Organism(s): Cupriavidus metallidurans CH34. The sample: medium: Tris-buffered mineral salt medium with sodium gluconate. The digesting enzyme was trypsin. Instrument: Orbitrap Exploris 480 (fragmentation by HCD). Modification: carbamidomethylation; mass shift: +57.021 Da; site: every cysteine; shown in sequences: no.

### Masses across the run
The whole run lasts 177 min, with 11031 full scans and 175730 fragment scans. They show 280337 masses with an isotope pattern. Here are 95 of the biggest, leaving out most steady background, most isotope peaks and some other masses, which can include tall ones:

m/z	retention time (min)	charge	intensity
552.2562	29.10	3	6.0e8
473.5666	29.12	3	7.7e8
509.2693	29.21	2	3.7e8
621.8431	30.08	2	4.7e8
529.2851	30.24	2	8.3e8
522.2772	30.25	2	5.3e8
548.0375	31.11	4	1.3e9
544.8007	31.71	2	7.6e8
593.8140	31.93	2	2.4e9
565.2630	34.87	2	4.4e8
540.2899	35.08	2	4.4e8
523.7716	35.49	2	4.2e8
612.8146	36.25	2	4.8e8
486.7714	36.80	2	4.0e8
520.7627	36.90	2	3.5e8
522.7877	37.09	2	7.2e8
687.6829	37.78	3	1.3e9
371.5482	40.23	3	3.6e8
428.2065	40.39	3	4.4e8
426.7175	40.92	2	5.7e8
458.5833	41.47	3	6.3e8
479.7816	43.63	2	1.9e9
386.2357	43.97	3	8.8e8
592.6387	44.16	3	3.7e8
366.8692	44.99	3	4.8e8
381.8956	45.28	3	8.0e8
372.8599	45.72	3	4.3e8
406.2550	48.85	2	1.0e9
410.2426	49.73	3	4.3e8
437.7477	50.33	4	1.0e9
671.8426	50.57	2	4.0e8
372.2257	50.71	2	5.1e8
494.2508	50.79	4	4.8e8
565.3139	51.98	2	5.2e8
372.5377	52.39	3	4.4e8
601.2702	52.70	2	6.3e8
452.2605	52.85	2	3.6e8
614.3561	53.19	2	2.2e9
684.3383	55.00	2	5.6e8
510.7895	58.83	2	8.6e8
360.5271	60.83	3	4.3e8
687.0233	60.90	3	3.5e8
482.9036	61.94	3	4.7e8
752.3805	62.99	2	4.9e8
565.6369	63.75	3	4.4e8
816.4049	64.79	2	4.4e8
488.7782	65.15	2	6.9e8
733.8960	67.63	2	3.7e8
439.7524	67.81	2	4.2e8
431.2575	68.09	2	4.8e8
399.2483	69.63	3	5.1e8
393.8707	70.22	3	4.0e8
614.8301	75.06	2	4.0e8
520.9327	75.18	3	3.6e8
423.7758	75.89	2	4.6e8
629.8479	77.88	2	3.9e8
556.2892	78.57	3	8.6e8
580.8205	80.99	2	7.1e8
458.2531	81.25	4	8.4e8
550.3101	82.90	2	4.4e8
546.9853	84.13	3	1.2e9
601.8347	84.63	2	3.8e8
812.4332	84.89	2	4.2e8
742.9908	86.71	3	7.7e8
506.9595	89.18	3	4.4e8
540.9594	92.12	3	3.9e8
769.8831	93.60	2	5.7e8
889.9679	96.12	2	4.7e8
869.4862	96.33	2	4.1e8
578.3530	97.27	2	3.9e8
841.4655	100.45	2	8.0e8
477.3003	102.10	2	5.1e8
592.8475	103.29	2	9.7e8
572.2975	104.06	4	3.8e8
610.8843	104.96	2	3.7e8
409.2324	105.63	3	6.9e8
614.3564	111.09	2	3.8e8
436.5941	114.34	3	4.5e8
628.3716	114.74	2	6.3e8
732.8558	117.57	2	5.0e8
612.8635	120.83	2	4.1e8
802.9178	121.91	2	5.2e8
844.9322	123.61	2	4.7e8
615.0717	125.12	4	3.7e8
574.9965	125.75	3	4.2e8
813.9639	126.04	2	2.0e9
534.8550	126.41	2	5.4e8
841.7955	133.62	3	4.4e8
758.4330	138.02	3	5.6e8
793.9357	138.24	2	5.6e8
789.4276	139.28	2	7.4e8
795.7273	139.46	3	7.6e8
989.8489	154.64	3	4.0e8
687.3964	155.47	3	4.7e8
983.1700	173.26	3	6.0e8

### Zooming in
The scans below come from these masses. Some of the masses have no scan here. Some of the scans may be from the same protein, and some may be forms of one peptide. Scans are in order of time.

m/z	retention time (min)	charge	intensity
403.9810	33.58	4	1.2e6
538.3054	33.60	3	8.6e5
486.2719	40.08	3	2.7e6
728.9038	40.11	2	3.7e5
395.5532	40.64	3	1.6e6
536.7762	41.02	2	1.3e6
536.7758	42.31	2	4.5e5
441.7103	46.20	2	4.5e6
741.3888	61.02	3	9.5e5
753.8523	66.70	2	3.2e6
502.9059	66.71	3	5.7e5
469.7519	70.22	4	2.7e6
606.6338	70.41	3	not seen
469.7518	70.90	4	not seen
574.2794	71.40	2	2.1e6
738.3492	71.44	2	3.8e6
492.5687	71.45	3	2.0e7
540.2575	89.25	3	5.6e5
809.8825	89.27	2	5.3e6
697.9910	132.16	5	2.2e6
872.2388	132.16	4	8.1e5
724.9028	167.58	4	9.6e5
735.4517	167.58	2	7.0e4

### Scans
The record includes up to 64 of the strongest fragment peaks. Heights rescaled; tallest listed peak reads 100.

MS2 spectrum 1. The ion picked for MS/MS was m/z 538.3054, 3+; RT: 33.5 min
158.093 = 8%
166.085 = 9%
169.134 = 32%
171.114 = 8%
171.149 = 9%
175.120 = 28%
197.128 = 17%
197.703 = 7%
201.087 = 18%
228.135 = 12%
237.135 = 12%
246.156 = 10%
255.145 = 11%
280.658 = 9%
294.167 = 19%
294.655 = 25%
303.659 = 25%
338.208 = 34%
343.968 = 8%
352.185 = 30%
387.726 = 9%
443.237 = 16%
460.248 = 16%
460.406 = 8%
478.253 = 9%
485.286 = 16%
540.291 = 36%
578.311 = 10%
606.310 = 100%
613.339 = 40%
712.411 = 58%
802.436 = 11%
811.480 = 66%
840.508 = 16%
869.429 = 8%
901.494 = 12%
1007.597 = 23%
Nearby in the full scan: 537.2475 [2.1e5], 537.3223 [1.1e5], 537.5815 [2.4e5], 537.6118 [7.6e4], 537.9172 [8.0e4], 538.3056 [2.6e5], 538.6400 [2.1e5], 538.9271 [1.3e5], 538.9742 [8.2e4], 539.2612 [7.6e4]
Assigned peaks:
| m/z | ion |
|---|---|
| 175.120 | y(1) +R |
| 485.286 | y(4) +VNP |
| 613.339 | y(5) +Q |
| 712.411 | y(6) +V |
| 811.480 | y(7) +V |
| 1007.597 | y(9) +PV |
| 294.167 | b(2) +RH |
| 478.253 | b(4) +PS |
| 606.310 | b(5) +Q |
| 303.659 | b(5)^2+ |
| 352.185 | b(6)^2+ +P |
| 802.436 | b(7) +V |
| 901.494 | b(8) +V |
| 158.093 | y(1)-NH3 |
| 255.145 | y(2)-NH3 |
| 460.248 | b(4)-H2O |
| 294.655 | b(5)-H2O^2+ |
| 169.134 | internal PV-CO |
| 197.128 | internal PV |
| 228.135 | internal VQ |
ID: RHPSQPVVVQVNPR (99%)
Source protein: 5'-nucleotidase SurE (surE, Q1LLH9)

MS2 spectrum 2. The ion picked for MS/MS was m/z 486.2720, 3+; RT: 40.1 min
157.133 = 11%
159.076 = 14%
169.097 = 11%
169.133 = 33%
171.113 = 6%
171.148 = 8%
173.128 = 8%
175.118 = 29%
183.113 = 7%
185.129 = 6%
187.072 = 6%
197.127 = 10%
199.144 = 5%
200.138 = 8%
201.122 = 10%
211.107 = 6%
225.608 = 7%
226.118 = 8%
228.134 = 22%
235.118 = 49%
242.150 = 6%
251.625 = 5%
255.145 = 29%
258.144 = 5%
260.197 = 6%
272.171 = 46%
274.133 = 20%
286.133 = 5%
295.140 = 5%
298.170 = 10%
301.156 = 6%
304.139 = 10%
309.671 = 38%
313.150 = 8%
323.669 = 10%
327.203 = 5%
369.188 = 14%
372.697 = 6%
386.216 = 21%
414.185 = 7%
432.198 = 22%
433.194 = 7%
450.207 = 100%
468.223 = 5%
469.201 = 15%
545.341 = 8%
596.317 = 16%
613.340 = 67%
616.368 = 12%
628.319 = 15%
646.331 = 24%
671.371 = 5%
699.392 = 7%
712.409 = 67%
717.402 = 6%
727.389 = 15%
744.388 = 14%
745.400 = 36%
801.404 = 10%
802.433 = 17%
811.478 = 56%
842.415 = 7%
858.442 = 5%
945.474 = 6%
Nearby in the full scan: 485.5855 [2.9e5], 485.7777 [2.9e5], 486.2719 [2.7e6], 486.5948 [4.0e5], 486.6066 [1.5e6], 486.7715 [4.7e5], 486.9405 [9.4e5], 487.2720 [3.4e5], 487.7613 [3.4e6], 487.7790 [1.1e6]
Compared with scan 1, the neutral mass is about 156.10 Da lighter. The peaks in common include that scan's y(1), y(5), y(6) and y(7). Moved by the same mass, divided by the ion's charge: that scan's b(5) to 450.207 (b(4) here), b(5)^2+ to 225.608 (b(4)^2+ here), b(6)^2+ to 274.133 (b(5)^2+ here), b(7) to 646.331 (b(6) here), b(8) to 745.400 (b(7) here).
Assigned peaks:
| m/z | ion |
|---|---|
| 175.118 | y(1) +R |
| 272.171 | y(2) +P |
| 386.216 | y(3) +N |
| 613.340 | y(5) +QV |
| 712.409 | y(6) +V |
| 811.478 | y(7) +V |
| 235.118 | b(2) +HP |
| 450.207 | b(4) +SQ |
| 225.608 | b(4)^2+ |
| 274.133 | b(5)^2+ +P |
| 646.331 | b(6) +V |
| 323.669 | b(6)^2+ |
| 745.400 | b(7) +V |
| 255.145 | y(2)-NH3 |
| 369.188 | y(3)-NH3 |
| 596.317 | y(5)-NH3 |
| 304.139 | b(3)-H2O |
| 432.198 | b(4)-H2O |
| 628.319 | b(6)-H2O |
| 727.389 | b(7)-H2O |
| 717.402 | a(7) |
| 169.133 | internal PV-CO |
| 171.148 | internal VV-CO |
| 197.127 | internal PV |
| 199.144 | internal VV |
| 200.138 | internal VQ-CO |
| 226.118 | internal QP |
| 228.134 | internal VQ |
| 295.140 | internal PSQ-H2O |
| 313.150 | internal PSQ |
| 327.203 | internal VVQ |
ID: HPSQPVVVQVNPR (99%)
Source protein: 5'-nucleotidase SurE (surE, Q1LLH9)

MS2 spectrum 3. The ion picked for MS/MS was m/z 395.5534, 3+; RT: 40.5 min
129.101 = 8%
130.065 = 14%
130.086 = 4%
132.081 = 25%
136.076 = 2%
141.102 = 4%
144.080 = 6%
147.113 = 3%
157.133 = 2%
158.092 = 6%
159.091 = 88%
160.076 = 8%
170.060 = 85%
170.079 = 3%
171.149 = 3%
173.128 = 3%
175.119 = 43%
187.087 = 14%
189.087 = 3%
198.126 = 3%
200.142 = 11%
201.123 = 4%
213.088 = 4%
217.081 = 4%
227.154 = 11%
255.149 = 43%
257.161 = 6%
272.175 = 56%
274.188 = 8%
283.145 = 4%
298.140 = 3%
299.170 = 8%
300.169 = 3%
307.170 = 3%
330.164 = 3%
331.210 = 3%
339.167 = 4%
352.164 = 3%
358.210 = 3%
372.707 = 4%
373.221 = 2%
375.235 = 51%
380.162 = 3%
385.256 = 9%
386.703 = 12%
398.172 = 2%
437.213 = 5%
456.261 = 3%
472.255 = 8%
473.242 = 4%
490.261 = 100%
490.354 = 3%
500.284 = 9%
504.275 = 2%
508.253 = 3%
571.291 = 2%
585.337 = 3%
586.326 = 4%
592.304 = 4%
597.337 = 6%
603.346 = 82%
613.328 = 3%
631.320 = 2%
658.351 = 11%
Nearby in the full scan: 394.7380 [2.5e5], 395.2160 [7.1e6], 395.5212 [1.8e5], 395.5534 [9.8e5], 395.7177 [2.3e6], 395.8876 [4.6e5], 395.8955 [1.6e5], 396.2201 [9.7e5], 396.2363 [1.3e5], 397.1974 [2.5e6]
Assigned peaks:
| m/z | ion |
|---|---|
| 175.119 | y(1) +R |
| 272.175 | y(2) +P |
| 385.256 | y(3) +L |
| 500.284 | y(4) +D |
| 597.337 | y(5) +P |
| 299.170 | y(5)^2+ |
| 373.221 | b(3) +KMI |
| 158.092 | y(1)-NH3 |
| 255.149 | y(2)-NH3 |
| 456.261 | b(4)-H2O |
| 571.291 | b(5)-NH3 |
ID: KMITNPDLPR (99%)
Source protein: N-ethylmaleimide reductase, FMN-linked (nemA, Q1LFV6)

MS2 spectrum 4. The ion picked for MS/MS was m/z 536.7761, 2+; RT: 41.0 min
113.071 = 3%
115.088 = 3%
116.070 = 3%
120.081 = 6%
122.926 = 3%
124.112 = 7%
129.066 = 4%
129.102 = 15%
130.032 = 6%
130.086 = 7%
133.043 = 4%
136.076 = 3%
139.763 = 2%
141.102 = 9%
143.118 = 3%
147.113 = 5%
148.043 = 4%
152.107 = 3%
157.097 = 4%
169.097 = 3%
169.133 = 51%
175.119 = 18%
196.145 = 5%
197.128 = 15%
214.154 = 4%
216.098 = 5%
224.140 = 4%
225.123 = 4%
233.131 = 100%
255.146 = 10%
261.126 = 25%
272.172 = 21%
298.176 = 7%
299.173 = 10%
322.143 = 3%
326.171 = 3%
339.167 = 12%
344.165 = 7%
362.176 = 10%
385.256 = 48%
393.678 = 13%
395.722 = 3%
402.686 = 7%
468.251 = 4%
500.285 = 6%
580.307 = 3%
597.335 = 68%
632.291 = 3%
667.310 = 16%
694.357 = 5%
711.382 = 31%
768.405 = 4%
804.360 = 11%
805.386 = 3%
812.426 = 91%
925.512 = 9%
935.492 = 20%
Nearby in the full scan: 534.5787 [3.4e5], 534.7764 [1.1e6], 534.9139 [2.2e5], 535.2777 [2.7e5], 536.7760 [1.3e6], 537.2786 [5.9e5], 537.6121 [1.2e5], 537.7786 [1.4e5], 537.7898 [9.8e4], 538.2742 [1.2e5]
Relative to scan 3, the neutral mass is about 112.10 Da lighter. Shared peaks include scan 3's y(1), y(2), y(3), y(4), y(5) and y(5)^2+. Shifted by that mass: that scan's b(3) to 261.126 (b(2) here).
Assigned peaks:
| m/z | ion |
|---|---|
| 175.119 | y(1) +R |
| 272.172 | y(2) +P |
| 385.256 | y(3) +L |
| 500.285 | y(4) +D |
| 597.335 | y(5) +P |
| 299.173 | y(5)^2+ |
| 711.382 | y(6) +N |
| 812.426 | y(7) +T |
| 925.512 | y(8) +I |
| 261.126 | b(2) +M[+15.9949]I |
| 362.176 | b(3) +T |
| 255.146 | y(2)-NH3 |
| 580.307 | y(5)-NH3 |
| 694.357 | y(6)-NH3 |
| 197.128 | b(2)-CH4SO |
| 298.176 | b(3)-CH4SO |
| 344.165 | b(3)-H2O |
| 233.131 | a(2) |
| 216.098 | internal TN |
| 326.171 | internal PDL |
ID: M[+15.9949]ITNPDLPR (99%)
Source protein: N-ethylmaleimide reductase, FMN-linked (nemA, Q1LFV6)

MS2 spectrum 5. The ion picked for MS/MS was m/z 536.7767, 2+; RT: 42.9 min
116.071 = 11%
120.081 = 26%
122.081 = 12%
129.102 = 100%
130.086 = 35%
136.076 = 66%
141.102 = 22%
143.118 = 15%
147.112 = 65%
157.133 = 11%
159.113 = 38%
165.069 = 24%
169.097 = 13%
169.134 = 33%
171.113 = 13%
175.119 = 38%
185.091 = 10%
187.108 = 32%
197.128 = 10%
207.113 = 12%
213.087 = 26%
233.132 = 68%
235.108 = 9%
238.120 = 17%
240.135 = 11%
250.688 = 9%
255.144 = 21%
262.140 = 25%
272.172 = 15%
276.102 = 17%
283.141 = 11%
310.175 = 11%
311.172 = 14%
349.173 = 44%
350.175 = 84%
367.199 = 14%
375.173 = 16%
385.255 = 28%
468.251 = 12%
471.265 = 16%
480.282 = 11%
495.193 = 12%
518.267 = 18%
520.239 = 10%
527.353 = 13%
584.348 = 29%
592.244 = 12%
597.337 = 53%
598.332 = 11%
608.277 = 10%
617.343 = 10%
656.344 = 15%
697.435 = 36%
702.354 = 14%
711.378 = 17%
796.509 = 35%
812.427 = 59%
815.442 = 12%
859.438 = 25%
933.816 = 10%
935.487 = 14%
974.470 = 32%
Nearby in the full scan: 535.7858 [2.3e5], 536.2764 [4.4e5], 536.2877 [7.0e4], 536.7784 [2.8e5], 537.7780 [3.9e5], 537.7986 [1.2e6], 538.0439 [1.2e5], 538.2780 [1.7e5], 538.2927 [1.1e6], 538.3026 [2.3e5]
Same precursor as scan 4, but 2 min later. The peaks in common include that scan's y(1), y(2), y(3), y(5), y(6) and y(7).
Assigned peaks:
| m/z | ion |
|---|---|
| 175.119 | y(1) +R |
| 272.172 | y(2) +P |
| 385.255 | y(3) +L |
| 597.337 | y(5) +PD |
| 711.378 | y(6) +N |
| 812.427 | y(7) +T |
| 255.144 | y(2)-NH3 |
| 197.128 | b(2)-CH4SO |
| 233.132 | a(2) |
ID: M[+15.9949]ITNPDLPR (99%)
Source protein: N-ethylmaleimide reductase, FMN-linked (nemA, Q1LFV6)

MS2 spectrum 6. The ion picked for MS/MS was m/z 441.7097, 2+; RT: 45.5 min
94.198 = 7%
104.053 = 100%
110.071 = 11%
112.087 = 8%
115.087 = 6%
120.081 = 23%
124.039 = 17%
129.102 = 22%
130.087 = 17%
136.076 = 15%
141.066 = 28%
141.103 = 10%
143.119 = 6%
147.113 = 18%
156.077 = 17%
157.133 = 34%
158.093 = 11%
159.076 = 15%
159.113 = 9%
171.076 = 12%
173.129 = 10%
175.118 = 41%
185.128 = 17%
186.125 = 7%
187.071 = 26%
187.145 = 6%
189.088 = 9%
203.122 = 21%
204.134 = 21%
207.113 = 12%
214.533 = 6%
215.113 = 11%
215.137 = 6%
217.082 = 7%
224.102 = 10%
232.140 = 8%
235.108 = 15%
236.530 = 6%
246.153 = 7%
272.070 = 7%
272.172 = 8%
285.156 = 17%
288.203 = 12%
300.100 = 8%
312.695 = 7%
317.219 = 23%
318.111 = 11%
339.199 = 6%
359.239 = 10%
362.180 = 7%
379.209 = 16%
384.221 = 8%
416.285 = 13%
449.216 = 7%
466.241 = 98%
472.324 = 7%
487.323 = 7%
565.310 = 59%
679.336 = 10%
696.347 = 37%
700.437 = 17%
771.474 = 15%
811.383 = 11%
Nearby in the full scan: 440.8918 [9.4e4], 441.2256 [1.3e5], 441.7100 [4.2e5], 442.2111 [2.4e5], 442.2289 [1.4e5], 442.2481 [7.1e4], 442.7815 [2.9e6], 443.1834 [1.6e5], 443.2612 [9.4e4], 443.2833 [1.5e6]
Assigned peaks:
| m/z | ion |
|---|---|
| 175.118 | y(1) +R |
| 232.140 | y(2) +G |
| 379.209 | y(3) +F |
| 466.241 | y(4) +S |
| 565.310 | y(5) +V |
| 696.347 | y(6) +M |
| 811.383 | y(7) +D |
| 187.071 | b(2) +AD |
| 318.111 | b(3) +M |
| 158.093 | y(1)-NH3 |
| 215.113 | y(2)-NH3 |
| 362.180 | y(3)-NH3 |
| 449.216 | y(4)-NH3 |
| 300.100 | b(3)-H2O |
| 159.076 | a(2) |
| 207.113 | internal SF-CO |
| 235.108 | internal SF |
| 104.053 | imm(M) |
| 112.087 | imm(R-NH3) |
| 120.081 | imm(F) |
ID: ADMVSFGR (99%)
Source protein: N-ethylmaleimide reductase, FMN-linked (nemA, Q1LFV6)

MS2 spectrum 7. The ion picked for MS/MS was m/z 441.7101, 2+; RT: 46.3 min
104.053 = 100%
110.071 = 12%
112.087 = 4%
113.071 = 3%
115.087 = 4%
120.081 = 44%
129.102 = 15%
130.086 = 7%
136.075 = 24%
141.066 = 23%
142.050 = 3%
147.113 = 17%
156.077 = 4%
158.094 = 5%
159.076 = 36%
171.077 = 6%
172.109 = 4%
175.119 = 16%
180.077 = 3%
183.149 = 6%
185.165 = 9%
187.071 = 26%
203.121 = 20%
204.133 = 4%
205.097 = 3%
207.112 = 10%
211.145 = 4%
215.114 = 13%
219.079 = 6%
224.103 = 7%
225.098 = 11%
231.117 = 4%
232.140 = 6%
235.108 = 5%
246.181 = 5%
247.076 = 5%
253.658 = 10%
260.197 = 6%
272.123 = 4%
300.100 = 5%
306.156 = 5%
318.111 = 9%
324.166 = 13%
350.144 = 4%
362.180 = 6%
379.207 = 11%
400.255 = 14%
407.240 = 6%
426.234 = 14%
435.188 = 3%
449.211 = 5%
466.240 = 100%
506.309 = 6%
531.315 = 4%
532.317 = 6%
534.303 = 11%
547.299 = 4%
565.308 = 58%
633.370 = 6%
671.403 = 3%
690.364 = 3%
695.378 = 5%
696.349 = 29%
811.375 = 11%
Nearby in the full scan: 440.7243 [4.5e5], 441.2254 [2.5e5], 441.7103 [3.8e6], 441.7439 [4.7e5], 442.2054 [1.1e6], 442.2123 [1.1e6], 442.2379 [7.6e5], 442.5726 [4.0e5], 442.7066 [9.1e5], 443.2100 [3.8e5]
The same precursor as scan 6. The peaks in common include scan 6's b(3), y(1), y(2), y(3), y(4), y(5), y(6) and y(7).
Assigned peaks:
| m/z | ion |
|---|---|
| 175.119 | y(1) +R |
| 232.140 | y(2) +G |
| 379.207 | y(3) +F |
| 466.240 | y(4) +S |
| 565.308 | y(5) +V |
| 696.349 | y(6) +M |
| 811.375 | y(7) +D |
| 187.071 | b(2) +AD |
| 318.111 | b(3) +M |
| 158.094 | y(1)-NH3 |
| 215.114 | y(2)-NH3 |
| 362.180 | y(3)-NH3 |
| 449.211 | y(4)-NH3 |
| 547.299 | y(5)-H2O |
| 300.100 | b(3)-H2O |
| 159.076 | a(2) |
| 203.121 | internal MV-CO |
| 205.097 | internal FG |
| 207.112 | internal SF-CO |
| 219.079 | internal DM-CO |
| 231.117 | internal MV |
| 235.108 | internal SF |
| 247.076 | internal DM |
| 104.053 | imm(M) |
| 112.087 | imm(R-NH3) |
| 120.081 | imm(F) |
ID: ADMVSFGR (99%)
Source protein: N-ethylmaleimide reductase, FMN-linked (nemA, Q1LFV6)

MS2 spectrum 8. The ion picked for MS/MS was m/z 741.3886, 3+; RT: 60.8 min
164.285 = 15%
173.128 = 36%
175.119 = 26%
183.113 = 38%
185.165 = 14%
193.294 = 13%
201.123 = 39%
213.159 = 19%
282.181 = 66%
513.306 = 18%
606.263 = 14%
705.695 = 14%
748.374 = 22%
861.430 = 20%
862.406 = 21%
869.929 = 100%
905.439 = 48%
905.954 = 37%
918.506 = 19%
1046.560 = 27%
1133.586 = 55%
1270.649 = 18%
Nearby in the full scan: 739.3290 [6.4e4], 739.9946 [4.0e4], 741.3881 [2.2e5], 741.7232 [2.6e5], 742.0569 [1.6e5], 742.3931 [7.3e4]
Assigned peaks:
| m/z | ion |
|---|---|
| 175.119 | y(1) +R |
| 918.506 | y(8) |
| 1046.560 | y(10) +GA |
| 1133.586 | y(11) +S |
| 1270.649 | y(12) +H |
| 869.929 | y(16)^2+ |
| 905.439 | y(17)^2+ +A |
| 201.123 | b(2) +VT |
| 748.374 | y(14)-NH3^2+ |
| 183.113 | b(2)-H2O |
| 282.181 | b(3)-H2O |
| 173.128 | a(2) |
| 185.165 | internal VI-CO |
| 213.159 | internal VI |
| 606.263 | internal PEQNH |
ID: VTVIAPEQNHSGASNSLTLQR (90%)
Source protein: 5'-nucleotidase SurE (surE, Q1LLH9)

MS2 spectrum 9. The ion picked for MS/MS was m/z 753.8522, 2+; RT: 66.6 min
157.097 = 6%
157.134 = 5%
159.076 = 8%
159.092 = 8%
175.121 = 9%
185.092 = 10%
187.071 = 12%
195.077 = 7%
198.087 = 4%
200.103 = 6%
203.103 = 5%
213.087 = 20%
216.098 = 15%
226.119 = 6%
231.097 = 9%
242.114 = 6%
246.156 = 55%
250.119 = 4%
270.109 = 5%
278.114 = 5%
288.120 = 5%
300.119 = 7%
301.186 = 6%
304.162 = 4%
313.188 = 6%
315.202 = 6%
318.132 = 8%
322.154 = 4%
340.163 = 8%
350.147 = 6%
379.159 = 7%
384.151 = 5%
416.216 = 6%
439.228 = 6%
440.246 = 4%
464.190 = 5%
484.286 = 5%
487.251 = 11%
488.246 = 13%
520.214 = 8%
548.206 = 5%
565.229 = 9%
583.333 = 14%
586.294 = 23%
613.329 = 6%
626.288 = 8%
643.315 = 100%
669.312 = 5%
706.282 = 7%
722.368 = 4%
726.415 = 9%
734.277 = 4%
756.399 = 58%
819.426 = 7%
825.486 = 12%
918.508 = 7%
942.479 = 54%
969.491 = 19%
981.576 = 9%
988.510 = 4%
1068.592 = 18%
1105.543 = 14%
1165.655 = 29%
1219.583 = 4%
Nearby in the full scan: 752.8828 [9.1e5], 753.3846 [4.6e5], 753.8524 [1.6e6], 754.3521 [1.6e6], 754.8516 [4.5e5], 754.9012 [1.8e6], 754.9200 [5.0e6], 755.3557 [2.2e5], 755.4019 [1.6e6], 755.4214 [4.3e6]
Assigned peaks:
| m/z | ion |
|---|---|
| 175.121 | y(1) +R |
| 246.156 | y(2) +A |
| 586.294 | y(6) |
| 643.315 | y(7) +G |
| 756.399 | y(8) +I |
| 942.479 | y(9) +W |
| 1105.543 | y(10) +Y |
| 1219.583 | y(11) +N |
| 187.071 | b(2) +GE |
| 288.120 | b(3) +T |
| 565.229 | b(5) +NY |
| 626.288 | y(7)-NH3 |
| 270.109 | b(3)-H2O |
| 384.151 | b(4)-H2O |
| 734.277 | b(6)-NH3 |
| 159.076 | a(2) |
| 198.087 | internal TN-H2O |
| 203.103 | internal ET-CO |
| 213.087 | internal ET-H2O |
| 216.098 | internal TN |
| 226.119 | internal GPA |
| 231.097 | internal ET |
| 250.119 | internal NY-CO |
| 278.114 | internal NY |
| 322.154 | internal YW-CO |
| 350.147 | internal YW |
| 379.159 | internal TNY |
| 464.190 | internal NYW |
| 159.092 | imm(W) |
ID: GETNYWIGPAGDAR (99%)
Source protein: 5'-nucleotidase SurE (surE, Q1LLH9)

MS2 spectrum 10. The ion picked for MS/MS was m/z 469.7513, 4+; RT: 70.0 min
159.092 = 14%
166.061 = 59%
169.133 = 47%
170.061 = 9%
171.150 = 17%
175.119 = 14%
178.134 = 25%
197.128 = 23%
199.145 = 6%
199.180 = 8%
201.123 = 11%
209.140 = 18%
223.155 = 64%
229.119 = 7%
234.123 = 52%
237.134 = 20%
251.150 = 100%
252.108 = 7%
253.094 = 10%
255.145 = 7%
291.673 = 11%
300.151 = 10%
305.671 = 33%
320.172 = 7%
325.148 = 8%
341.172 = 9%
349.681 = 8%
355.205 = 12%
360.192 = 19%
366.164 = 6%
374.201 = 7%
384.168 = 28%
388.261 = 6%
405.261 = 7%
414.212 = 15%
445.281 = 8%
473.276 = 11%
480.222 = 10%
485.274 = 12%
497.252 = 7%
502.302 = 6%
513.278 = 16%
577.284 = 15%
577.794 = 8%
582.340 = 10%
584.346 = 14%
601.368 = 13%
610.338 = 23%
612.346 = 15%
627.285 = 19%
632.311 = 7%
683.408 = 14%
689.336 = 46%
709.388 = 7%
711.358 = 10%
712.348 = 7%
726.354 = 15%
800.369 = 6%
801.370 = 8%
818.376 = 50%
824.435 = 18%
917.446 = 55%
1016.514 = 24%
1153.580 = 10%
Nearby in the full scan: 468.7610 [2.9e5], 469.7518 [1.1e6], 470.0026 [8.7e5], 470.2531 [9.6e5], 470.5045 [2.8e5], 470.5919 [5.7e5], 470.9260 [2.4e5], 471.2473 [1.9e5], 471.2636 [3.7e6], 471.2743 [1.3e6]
Assigned peaks:
| m/z | ion |
|---|---|
| 175.119 | y(1) +R |
| 632.311 | y(6) |
| 689.336 | y(7) +G |
| 818.376 | y(8) +E |
| 917.446 | y(9) +V |
| 1016.514 | y(10) +V |
| 1153.580 | y(11) +H |
| 577.284 | y(11)^2+ |
| 251.150 | b(2) +LH |
| 610.338 | b(5) +PVY |
| 305.671 | b(5)^2+ |
| 255.145 | y(2)-NH3 |
| 800.369 | y(8)-H2O |
| 223.155 | a(2) |
| 582.340 | a(5) |
| 360.192 | internal PVY |
| 414.212 | internal YIH |
| 473.276 | internal PVYI |
| 497.252 | internal HPVY |
| 513.278 | internal VYIH |
ID: LHPVYIHVVEGYT[-18.0106]GGPR (80%)
Source protein: N-ethylmaleimide reductase, FMN-linked (nemA, Q1LFV6), if the peptide is right

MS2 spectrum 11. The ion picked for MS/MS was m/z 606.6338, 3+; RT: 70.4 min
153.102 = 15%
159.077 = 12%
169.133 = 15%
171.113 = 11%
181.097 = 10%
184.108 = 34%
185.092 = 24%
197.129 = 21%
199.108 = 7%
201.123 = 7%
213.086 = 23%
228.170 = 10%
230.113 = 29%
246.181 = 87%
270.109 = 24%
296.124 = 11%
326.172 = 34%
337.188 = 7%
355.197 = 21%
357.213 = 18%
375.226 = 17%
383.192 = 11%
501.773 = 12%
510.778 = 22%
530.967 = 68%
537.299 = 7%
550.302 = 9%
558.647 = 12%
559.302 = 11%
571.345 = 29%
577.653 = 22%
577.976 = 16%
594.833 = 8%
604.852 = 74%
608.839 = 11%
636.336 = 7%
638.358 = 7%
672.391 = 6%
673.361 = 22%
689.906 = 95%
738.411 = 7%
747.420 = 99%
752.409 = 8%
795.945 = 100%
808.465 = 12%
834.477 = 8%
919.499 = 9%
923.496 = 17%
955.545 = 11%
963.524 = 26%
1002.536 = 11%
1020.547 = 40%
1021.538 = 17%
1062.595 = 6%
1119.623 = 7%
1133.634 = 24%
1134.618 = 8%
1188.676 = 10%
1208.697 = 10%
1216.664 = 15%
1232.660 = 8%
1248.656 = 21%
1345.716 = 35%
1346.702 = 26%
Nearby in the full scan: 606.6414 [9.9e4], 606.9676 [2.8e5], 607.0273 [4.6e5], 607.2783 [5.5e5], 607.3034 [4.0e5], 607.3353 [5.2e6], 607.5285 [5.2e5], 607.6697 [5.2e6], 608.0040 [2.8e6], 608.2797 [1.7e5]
Assigned peaks: no ion series assigned
ID: unidentified
Some peaks fit a peptide that may have been co-isolated: AGTPDGLPRPSVTPVEVK (3+), giving b(3) 230.113, y(2) 246.181, y(3) 375.226, y(5) 571.345, y(6) 672.391, y(9) 955.545, y(11) 1208.697, b(14) 1346.702

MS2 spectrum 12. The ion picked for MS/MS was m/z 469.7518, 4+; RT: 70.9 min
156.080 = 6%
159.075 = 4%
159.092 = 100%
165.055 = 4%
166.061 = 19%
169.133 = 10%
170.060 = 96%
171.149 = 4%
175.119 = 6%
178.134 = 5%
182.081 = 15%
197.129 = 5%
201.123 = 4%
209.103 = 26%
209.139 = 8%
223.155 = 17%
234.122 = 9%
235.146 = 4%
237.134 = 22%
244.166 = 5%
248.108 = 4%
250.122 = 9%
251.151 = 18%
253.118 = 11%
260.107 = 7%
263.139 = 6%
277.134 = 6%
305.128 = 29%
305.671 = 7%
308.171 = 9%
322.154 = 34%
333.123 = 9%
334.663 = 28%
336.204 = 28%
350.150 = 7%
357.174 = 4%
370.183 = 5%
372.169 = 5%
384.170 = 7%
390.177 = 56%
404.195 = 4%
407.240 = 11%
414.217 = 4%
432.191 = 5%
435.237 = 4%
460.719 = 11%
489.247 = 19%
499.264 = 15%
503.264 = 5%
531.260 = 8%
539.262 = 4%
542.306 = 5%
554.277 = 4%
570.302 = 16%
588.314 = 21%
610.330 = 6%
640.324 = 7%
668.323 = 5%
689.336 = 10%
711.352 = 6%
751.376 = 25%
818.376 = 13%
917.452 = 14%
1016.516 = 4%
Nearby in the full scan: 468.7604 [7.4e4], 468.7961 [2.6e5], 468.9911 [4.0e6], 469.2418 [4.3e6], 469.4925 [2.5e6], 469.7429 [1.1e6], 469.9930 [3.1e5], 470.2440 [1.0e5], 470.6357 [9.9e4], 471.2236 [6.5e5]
Assigned peaks:
| m/z | ion |
|---|---|
| 175.119 | y(1) +R |
| 689.336 | y(7) |
| 818.376 | y(8) +E |
| 917.452 | y(9) +V |
| 1016.516 | y(10) +V |
| 588.314 | y(16)^3+ |
| 251.151 | b(2) +LH |
| 610.330 | b(5) +PVY |
| 305.671 | b(5)^2+ |
| 223.155 | a(2) |
ID: LHPVYIHVVEGYT[-18.0106]GGPR (30%)
Source protein: N-ethylmaleimide reductase, FMN-linked (nemA, Q1LFV6), if the peptide is right

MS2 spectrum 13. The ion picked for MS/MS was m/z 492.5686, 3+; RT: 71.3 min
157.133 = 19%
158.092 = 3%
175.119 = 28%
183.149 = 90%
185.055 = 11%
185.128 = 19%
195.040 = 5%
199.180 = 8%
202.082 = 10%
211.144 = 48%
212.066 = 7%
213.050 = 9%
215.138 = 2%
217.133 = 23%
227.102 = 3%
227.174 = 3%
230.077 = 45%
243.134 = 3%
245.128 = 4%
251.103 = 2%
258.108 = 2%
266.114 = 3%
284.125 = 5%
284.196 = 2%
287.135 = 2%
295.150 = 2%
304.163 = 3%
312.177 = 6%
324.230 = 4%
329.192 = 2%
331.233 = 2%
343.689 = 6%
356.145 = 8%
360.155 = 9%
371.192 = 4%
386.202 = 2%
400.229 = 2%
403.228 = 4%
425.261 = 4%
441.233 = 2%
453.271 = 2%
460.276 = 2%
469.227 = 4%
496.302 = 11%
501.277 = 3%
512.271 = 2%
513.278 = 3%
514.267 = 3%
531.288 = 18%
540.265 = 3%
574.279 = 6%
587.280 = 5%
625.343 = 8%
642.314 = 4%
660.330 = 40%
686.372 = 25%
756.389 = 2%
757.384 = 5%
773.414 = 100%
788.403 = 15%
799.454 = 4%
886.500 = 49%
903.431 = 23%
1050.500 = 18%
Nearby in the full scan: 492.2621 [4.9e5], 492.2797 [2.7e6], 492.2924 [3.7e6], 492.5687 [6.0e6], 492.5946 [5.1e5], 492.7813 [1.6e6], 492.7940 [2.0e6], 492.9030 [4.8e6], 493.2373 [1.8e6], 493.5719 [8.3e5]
Assigned peaks:
| m/z | ion |
|---|---|
| 175.119 | y(1) +R |
| 312.177 | y(2) +H |
| 425.261 | y(3) +L |
| 496.302 | y(4) +A |
| 625.343 | y(5) +E |
| 788.403 | y(6) +Y |
| 903.431 | y(7) +D |
| 1050.500 | y(8) +F |
| 574.279 | y(9)^2+ +P |
| 230.077 | b(2) +DN |
| 158.092 | y(1)-NH3 |
| 295.150 | y(2)-NH3 |
| 212.066 | b(2)-H2O |
| 213.050 | b(2)-NH3 |
| 202.082 | a(2) |
| 360.155 | internal PFD |
ID: DNVPFDYEALHR (99%)
Source protein: N-ethylmaleimide reductase, FMN-linked (nemA, Q1LFV6)

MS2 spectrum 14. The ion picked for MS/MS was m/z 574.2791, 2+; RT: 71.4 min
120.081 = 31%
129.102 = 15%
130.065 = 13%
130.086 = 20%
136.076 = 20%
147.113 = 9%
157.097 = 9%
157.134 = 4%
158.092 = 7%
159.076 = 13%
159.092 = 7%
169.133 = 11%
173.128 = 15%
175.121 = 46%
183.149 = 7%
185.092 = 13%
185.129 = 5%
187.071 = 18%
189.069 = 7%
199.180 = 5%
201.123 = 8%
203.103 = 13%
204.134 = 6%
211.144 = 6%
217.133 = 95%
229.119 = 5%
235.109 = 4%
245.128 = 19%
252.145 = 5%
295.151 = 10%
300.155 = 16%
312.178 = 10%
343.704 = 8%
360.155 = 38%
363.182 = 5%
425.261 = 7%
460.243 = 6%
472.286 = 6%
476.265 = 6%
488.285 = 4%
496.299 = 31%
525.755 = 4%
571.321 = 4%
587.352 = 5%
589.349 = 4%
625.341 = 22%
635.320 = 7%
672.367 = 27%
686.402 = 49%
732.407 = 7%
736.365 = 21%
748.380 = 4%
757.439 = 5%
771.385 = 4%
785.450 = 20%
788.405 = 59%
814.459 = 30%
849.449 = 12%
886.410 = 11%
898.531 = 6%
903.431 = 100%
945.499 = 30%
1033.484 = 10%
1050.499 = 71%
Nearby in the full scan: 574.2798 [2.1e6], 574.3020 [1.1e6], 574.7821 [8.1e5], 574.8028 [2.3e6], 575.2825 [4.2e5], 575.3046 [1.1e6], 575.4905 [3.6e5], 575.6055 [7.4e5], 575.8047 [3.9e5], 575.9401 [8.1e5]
Against scan 13, this peptide measures about 328.14 Da lighter. Shared peaks include scan 13's y(1), y(2), y(3), y(4), y(5), y(6), y(7) and y(8).
Assigned peaks:
| m/z | ion |
|---|---|
| 175.121 | y(1) +R |
| 312.178 | y(2) +H |
| 425.261 | y(3) +L |
| 496.299 | y(4) +A |
| 625.341 | y(5) +E |
| 788.405 | y(6) +Y |
| 903.431 | y(7) +D |
| 1050.499 | y(8) +F |
| 525.755 | y(8)^2+ |
| 245.128 | b(2) +PF |
| 360.155 | b(3) +D |
| 158.092 | y(1)-NH3 |
| 295.151 | y(2)-NH3 |
| 771.385 | y(6)-NH3 |
| 886.410 | y(7)-NH3 |
| 217.133 | a(2) |
| 157.134 | internal AL-CO |
| 185.129 | internal AL |
| 120.081 | imm(F) |
| 136.076 | imm(Y) |
ID: PFDYEALHR (99%)
Source protein: N-ethylmaleimide reductase, FMN-linked (nemA, Q1LFV6)

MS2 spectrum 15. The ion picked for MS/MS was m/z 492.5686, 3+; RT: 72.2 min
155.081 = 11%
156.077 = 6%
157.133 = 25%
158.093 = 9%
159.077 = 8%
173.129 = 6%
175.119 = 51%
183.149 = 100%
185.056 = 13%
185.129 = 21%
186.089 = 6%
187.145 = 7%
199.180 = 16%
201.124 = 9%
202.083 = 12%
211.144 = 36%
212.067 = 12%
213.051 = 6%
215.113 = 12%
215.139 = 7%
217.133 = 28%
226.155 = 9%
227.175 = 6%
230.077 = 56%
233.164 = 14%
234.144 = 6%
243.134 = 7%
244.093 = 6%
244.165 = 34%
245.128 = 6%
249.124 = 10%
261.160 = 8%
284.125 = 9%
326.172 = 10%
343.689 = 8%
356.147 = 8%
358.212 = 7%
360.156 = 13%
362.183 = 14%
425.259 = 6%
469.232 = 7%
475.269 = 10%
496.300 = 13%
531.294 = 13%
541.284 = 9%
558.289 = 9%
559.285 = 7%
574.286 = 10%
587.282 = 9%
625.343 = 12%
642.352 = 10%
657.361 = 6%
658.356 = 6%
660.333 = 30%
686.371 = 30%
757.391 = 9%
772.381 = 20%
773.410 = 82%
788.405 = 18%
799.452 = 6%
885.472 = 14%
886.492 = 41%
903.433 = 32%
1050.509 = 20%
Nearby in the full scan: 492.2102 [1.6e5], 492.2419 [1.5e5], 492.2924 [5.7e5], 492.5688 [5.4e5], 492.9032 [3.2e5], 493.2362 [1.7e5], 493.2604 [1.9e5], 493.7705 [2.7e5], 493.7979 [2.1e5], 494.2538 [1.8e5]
Same precursor as scan 13. Shared peaks include that scan's y(1), y(3), y(4), y(5), y(6), y(7), y(8) and y(9)^2+.
Assigned peaks:
| m/z | ion |
|---|---|
| 175.119 | y(1) +R |
| 425.259 | y(3) +LH |
| 496.300 | y(4) +A |
| 625.343 | y(5) +E |
| 788.405 | y(6) +Y |
| 903.433 | y(7) +D |
| 1050.509 | y(8) +F |
| 574.286 | y(9)^2+ +P |
| 230.077 | b(2) +DN |
| 158.093 | y(1)-NH3 |
| 212.067 | b(2)-H2O |
| 213.051 | b(2)-NH3 |
| 202.083 | a(2) |
| 360.156 | internal PFD |
ID: DNVPFDYEALHR (99%)
Source protein: N-ethylmaleimide reductase, FMN-linked (nemA, Q1LFV6)

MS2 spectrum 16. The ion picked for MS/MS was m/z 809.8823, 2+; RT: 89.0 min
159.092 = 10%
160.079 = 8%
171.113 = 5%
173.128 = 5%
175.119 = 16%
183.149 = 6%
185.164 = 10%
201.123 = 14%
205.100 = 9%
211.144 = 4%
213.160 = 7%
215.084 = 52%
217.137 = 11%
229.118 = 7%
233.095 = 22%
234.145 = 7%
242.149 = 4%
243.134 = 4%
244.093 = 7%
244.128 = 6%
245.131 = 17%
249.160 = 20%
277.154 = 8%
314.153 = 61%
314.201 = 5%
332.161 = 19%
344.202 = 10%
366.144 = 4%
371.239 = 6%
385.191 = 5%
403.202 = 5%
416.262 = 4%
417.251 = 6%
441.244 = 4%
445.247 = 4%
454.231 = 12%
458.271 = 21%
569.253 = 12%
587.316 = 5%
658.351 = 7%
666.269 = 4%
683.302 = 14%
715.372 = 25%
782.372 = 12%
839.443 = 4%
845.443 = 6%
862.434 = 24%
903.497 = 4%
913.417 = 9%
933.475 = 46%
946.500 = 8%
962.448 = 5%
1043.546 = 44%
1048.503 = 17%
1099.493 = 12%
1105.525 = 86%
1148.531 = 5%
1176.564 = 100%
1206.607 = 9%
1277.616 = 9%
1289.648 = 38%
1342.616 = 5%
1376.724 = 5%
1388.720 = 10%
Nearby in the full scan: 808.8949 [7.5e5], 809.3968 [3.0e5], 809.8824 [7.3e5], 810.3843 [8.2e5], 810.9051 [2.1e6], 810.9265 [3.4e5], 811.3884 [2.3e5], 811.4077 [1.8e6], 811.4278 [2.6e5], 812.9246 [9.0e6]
Assigned peaks:
| m/z | ion |
|---|---|
| 234.145 | y(2) +SK |
| 454.231 | y(4) +GY |
| 569.253 | y(5) +N[+0.9840] |
| 683.302 | y(6) +N |
| 782.372 | y(7) +V |
| 913.417 | y(8) +M |
| 1099.493 | y(9) +W |
| 1342.616 | y(12) +SGV |
| 277.154 | b(2) +LY |
| 666.269 | y(6)-NH3 |
| 403.202 | b(4)-H2O |
| 249.160 | a(2) |
| 159.092 | imm(W) |
ID: LYSGVWMVNN[+0.9840]GYSK (90%)
Source protein: N-ethylmaleimide reductase, FMN-linked (nemA, Q1LFV6)

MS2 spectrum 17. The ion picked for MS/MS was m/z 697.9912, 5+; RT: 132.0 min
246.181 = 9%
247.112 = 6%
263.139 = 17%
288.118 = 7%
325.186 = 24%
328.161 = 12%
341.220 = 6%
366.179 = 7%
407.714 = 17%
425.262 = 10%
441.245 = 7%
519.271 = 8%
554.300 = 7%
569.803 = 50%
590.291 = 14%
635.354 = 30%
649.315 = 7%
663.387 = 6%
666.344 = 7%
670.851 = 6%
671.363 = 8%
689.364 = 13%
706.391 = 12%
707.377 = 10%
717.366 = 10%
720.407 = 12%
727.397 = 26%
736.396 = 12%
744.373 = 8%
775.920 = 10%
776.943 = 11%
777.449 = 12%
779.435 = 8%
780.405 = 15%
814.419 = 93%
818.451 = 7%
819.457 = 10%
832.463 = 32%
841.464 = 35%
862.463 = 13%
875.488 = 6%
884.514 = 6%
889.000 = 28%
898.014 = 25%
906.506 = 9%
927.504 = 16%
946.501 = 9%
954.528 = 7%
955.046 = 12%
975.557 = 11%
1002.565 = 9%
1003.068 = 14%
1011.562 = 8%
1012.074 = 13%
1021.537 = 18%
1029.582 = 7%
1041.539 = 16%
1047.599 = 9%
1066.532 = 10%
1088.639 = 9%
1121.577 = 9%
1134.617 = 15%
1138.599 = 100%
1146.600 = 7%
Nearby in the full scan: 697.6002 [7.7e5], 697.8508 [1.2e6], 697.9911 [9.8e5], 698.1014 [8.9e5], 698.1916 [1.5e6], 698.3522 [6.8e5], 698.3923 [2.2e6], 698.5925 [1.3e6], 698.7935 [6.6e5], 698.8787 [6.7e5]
Assigned peaks:
| m/z | ion |
|---|---|
| 425.262 | y(3) +HIR |
| 554.300 | y(4) +E |
| 717.366 | y(5) +Y |
| 814.419 | y(6) +P |
| 407.714 | y(6)^2+ |
| 927.504 | y(7) +L |
| 1041.539 | y(8) +N |
| 1138.599 | y(9) +P |
| 569.803 | y(9)^2+ |
| 707.377 | b(6) |
| 1047.599 | b(9) +IAR |
| 736.396 | b(13)^2+ |
| 841.464 | b(15)^2+ +PL |
| 898.014 | b(16)^2+ +L |
| 1011.562 | b(18)^2+ +LN |
| 1121.577 | y(9)-NH3 |
| 590.291 | b(5)-H2O |
| 689.364 | b(6)-H2O |
| 1029.582 | b(9)-H2O |
| 727.397 | b(13)-H2O^2+ |
| 775.920 | b(14)-H2O^2+ |
| 832.463 | b(15)-H2O^2+ |
| 889.000 | b(16)-H2O^2+ |
| 1002.565 | b(18)-H2O^2+ |
| 1003.068 | b(18)-NH3^2+ |
| 325.186 | internal NIP |
| 328.161 | internal NVN |
| 341.220 | internal LLN |
| 366.179 | internal VEH |
ID: EIVEHVIARPPTEPLLLNVNIPNLPYEHIR (90%)
Source protein: 5'-nucleotidase SurE (surE, Q1LLH9)
Likely co-fragmented peptide: VYLDSLAPPFFK (2+), giving b(2) 263.139, y(3) 441.245, y(5) 635.354, y(6) 706.391, y(8) 906.506, y(9) 1021.537, y(10) 1134.617

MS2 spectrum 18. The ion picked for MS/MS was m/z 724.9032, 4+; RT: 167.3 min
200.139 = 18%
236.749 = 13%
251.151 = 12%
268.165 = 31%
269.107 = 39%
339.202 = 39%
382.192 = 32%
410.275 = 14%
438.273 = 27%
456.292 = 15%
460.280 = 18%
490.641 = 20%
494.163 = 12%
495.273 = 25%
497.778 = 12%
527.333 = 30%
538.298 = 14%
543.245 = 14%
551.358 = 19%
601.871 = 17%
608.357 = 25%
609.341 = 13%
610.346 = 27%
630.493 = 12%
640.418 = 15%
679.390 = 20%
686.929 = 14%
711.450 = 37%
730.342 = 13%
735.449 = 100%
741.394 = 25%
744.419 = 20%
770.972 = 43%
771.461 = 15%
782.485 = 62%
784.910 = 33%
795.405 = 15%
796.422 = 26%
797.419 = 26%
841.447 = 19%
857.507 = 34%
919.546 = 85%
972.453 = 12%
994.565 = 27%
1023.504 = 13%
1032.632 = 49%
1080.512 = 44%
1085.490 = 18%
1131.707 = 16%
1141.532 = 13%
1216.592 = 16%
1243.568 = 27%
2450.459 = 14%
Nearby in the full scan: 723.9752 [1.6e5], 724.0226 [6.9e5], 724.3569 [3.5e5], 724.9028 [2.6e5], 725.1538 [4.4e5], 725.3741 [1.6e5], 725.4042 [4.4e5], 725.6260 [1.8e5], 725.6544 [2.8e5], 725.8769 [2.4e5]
Assigned peaks:
| m/z | ion |
|---|---|
| 456.292 | y(4) |
| 527.333 | y(5) +A |
| 640.418 | y(6) +L |
| 711.450 | y(7) +A |
| 782.485 | y(8) +A |
| 919.546 | y(9) +H |
| 460.280 | y(9)^2+ |
| 1032.632 | y(10) +L |
| 1131.707 | y(11) +V |
| 601.871 | y(12)^2+ +A |
| 686.929 | y(14)^2+ +GL |
| 735.449 | y(15)^2+ +P |
| 490.641 | y(15)^3+ |
| 770.972 | y(16)^2+ +A |
| 269.107 | b(2) +MH |
| 382.192 | b(3) +I |
| 495.273 | b(4) +L |
| 608.357 | b(5) +L |
| 679.390 | b(6) +A |
| 1023.504 | b(9) +NDD |
| 1080.512 | b(10) +G |
| 1243.568 | b(11) +Y |
| 251.151 | internal HI |
| 268.165 | internal PGL |
| 339.202 | internal LAPG |
| 438.273 | internal PGLAV |
| 551.358 | internal PGLAVL |
ID: MHILLANDDGYLAPGLAVLHAALAPLAR (99%)
Source protein: 5'-nucleotidase SurE (surE, Q1LLH9)

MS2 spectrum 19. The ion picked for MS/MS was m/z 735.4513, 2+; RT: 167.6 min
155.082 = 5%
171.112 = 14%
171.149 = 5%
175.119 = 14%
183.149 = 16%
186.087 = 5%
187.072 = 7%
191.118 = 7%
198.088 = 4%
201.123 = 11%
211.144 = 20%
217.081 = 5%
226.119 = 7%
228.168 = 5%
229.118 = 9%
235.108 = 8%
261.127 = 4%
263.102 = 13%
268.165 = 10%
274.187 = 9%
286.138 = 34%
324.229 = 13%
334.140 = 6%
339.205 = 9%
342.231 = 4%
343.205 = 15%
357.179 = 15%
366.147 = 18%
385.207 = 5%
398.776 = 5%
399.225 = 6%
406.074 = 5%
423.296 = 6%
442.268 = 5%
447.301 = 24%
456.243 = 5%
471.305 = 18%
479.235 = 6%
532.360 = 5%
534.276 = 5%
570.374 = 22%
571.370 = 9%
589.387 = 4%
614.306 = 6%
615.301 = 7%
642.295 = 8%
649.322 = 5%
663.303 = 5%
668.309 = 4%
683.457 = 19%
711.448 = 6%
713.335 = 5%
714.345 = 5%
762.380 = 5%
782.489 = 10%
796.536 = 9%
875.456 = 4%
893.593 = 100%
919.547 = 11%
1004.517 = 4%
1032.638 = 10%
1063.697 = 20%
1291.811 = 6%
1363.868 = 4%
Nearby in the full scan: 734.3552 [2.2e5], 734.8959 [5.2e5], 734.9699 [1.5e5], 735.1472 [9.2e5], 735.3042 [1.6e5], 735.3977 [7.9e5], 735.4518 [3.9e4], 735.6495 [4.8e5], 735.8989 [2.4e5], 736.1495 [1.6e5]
Compared with scan 18, the neutral mass is about 1426.70 Da lighter. The two peak together, so the shorter may have broken off the longer in the ion source. The peaks in common include scan 18's y(7), y(8), y(9) and y(10).
Assigned peaks:
| m/z | ion |
|---|---|
| 175.119 | y(1) +R |
| 711.448 | y(7) |
| 782.489 | y(8) +A |
| 919.547 | y(9) +H |
| 1032.638 | y(10) +L |
| 155.082 | b(2) +PG |
| 268.165 | b(3) +L |
| 339.205 | b(4) +A |
ID: PGLAVLHAALAPLAR (90%)
Source protein: 5'-nucleotidase SurE (surE, Q1LLH9)

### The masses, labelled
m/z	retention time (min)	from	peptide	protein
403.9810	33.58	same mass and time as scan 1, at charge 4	RHPSQPVVVQVNPR	surE
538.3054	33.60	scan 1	RHPSQPVVVQVNPR	surE
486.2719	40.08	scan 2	HPSQPVVVQVNPR	surE
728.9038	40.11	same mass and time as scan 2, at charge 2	HPSQPVVVQVNPR	surE
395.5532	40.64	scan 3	KMITNPDLPR	nemA
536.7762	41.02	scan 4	M[+15.9949]ITNPDLPR	nemA
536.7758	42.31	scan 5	M[+15.9949]ITNPDLPR	nemA
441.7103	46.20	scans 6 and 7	ADMVSFGR	nemA
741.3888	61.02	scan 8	VTVIAPEQNHSGASNSLTLQR	surE
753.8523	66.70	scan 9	GETNYWIGPAGDAR	surE
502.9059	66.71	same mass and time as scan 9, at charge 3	GETNYWIGPAGDAR	surE
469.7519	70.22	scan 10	LHPVYIHVVEGYT[-18.0106]GGPR (uncertain)	nemA, if the peptide is right
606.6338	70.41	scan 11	unassigned	-
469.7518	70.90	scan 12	LHPVYIHVVEGYT[-18.0106]GGPR (only a guess)	nemA, if the peptide is right
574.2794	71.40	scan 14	PFDYEALHR	nemA
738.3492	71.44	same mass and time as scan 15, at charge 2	DNVPFDYEALHR	nemA
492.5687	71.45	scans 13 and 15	DNVPFDYEALHR	nemA
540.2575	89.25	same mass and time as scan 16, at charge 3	LYSGVWMVNN[+0.9840]GYSK	nemA
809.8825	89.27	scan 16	LYSGVWMVNN[+0.9840]GYSK	nemA
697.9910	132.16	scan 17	EIVEHVIARPPTEPLLLNVNIPNLPYEHIR	surE
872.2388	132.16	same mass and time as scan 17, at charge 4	EIVEHVIARPPTEPLLLNVNIPNLPYEHIR	surE
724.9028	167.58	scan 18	MHILLANDDGYLAPGLAVLHAALAPLAR	surE
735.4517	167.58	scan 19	PGLAVLHAALAPLAR	surE

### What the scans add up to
- Scans 1, 2, 8, 9, 17, 18 and 19: 7 peptides of 5'-nucleotidase SurE (surE, Q1LLH9). These scans cover residues 1-49, 145-174 and 184-211 of its 250 residues.
- Scans 3, 4, 5, 6, 7, 13, 14, 15 and 16: 6 peptides of N-ethylmaleimide reductase, FMN-linked (nemA, Q1LFV6). These scans cover residues 282-307 and 319-336 of its 369 residues. Scans 10 and 12 may belong here too.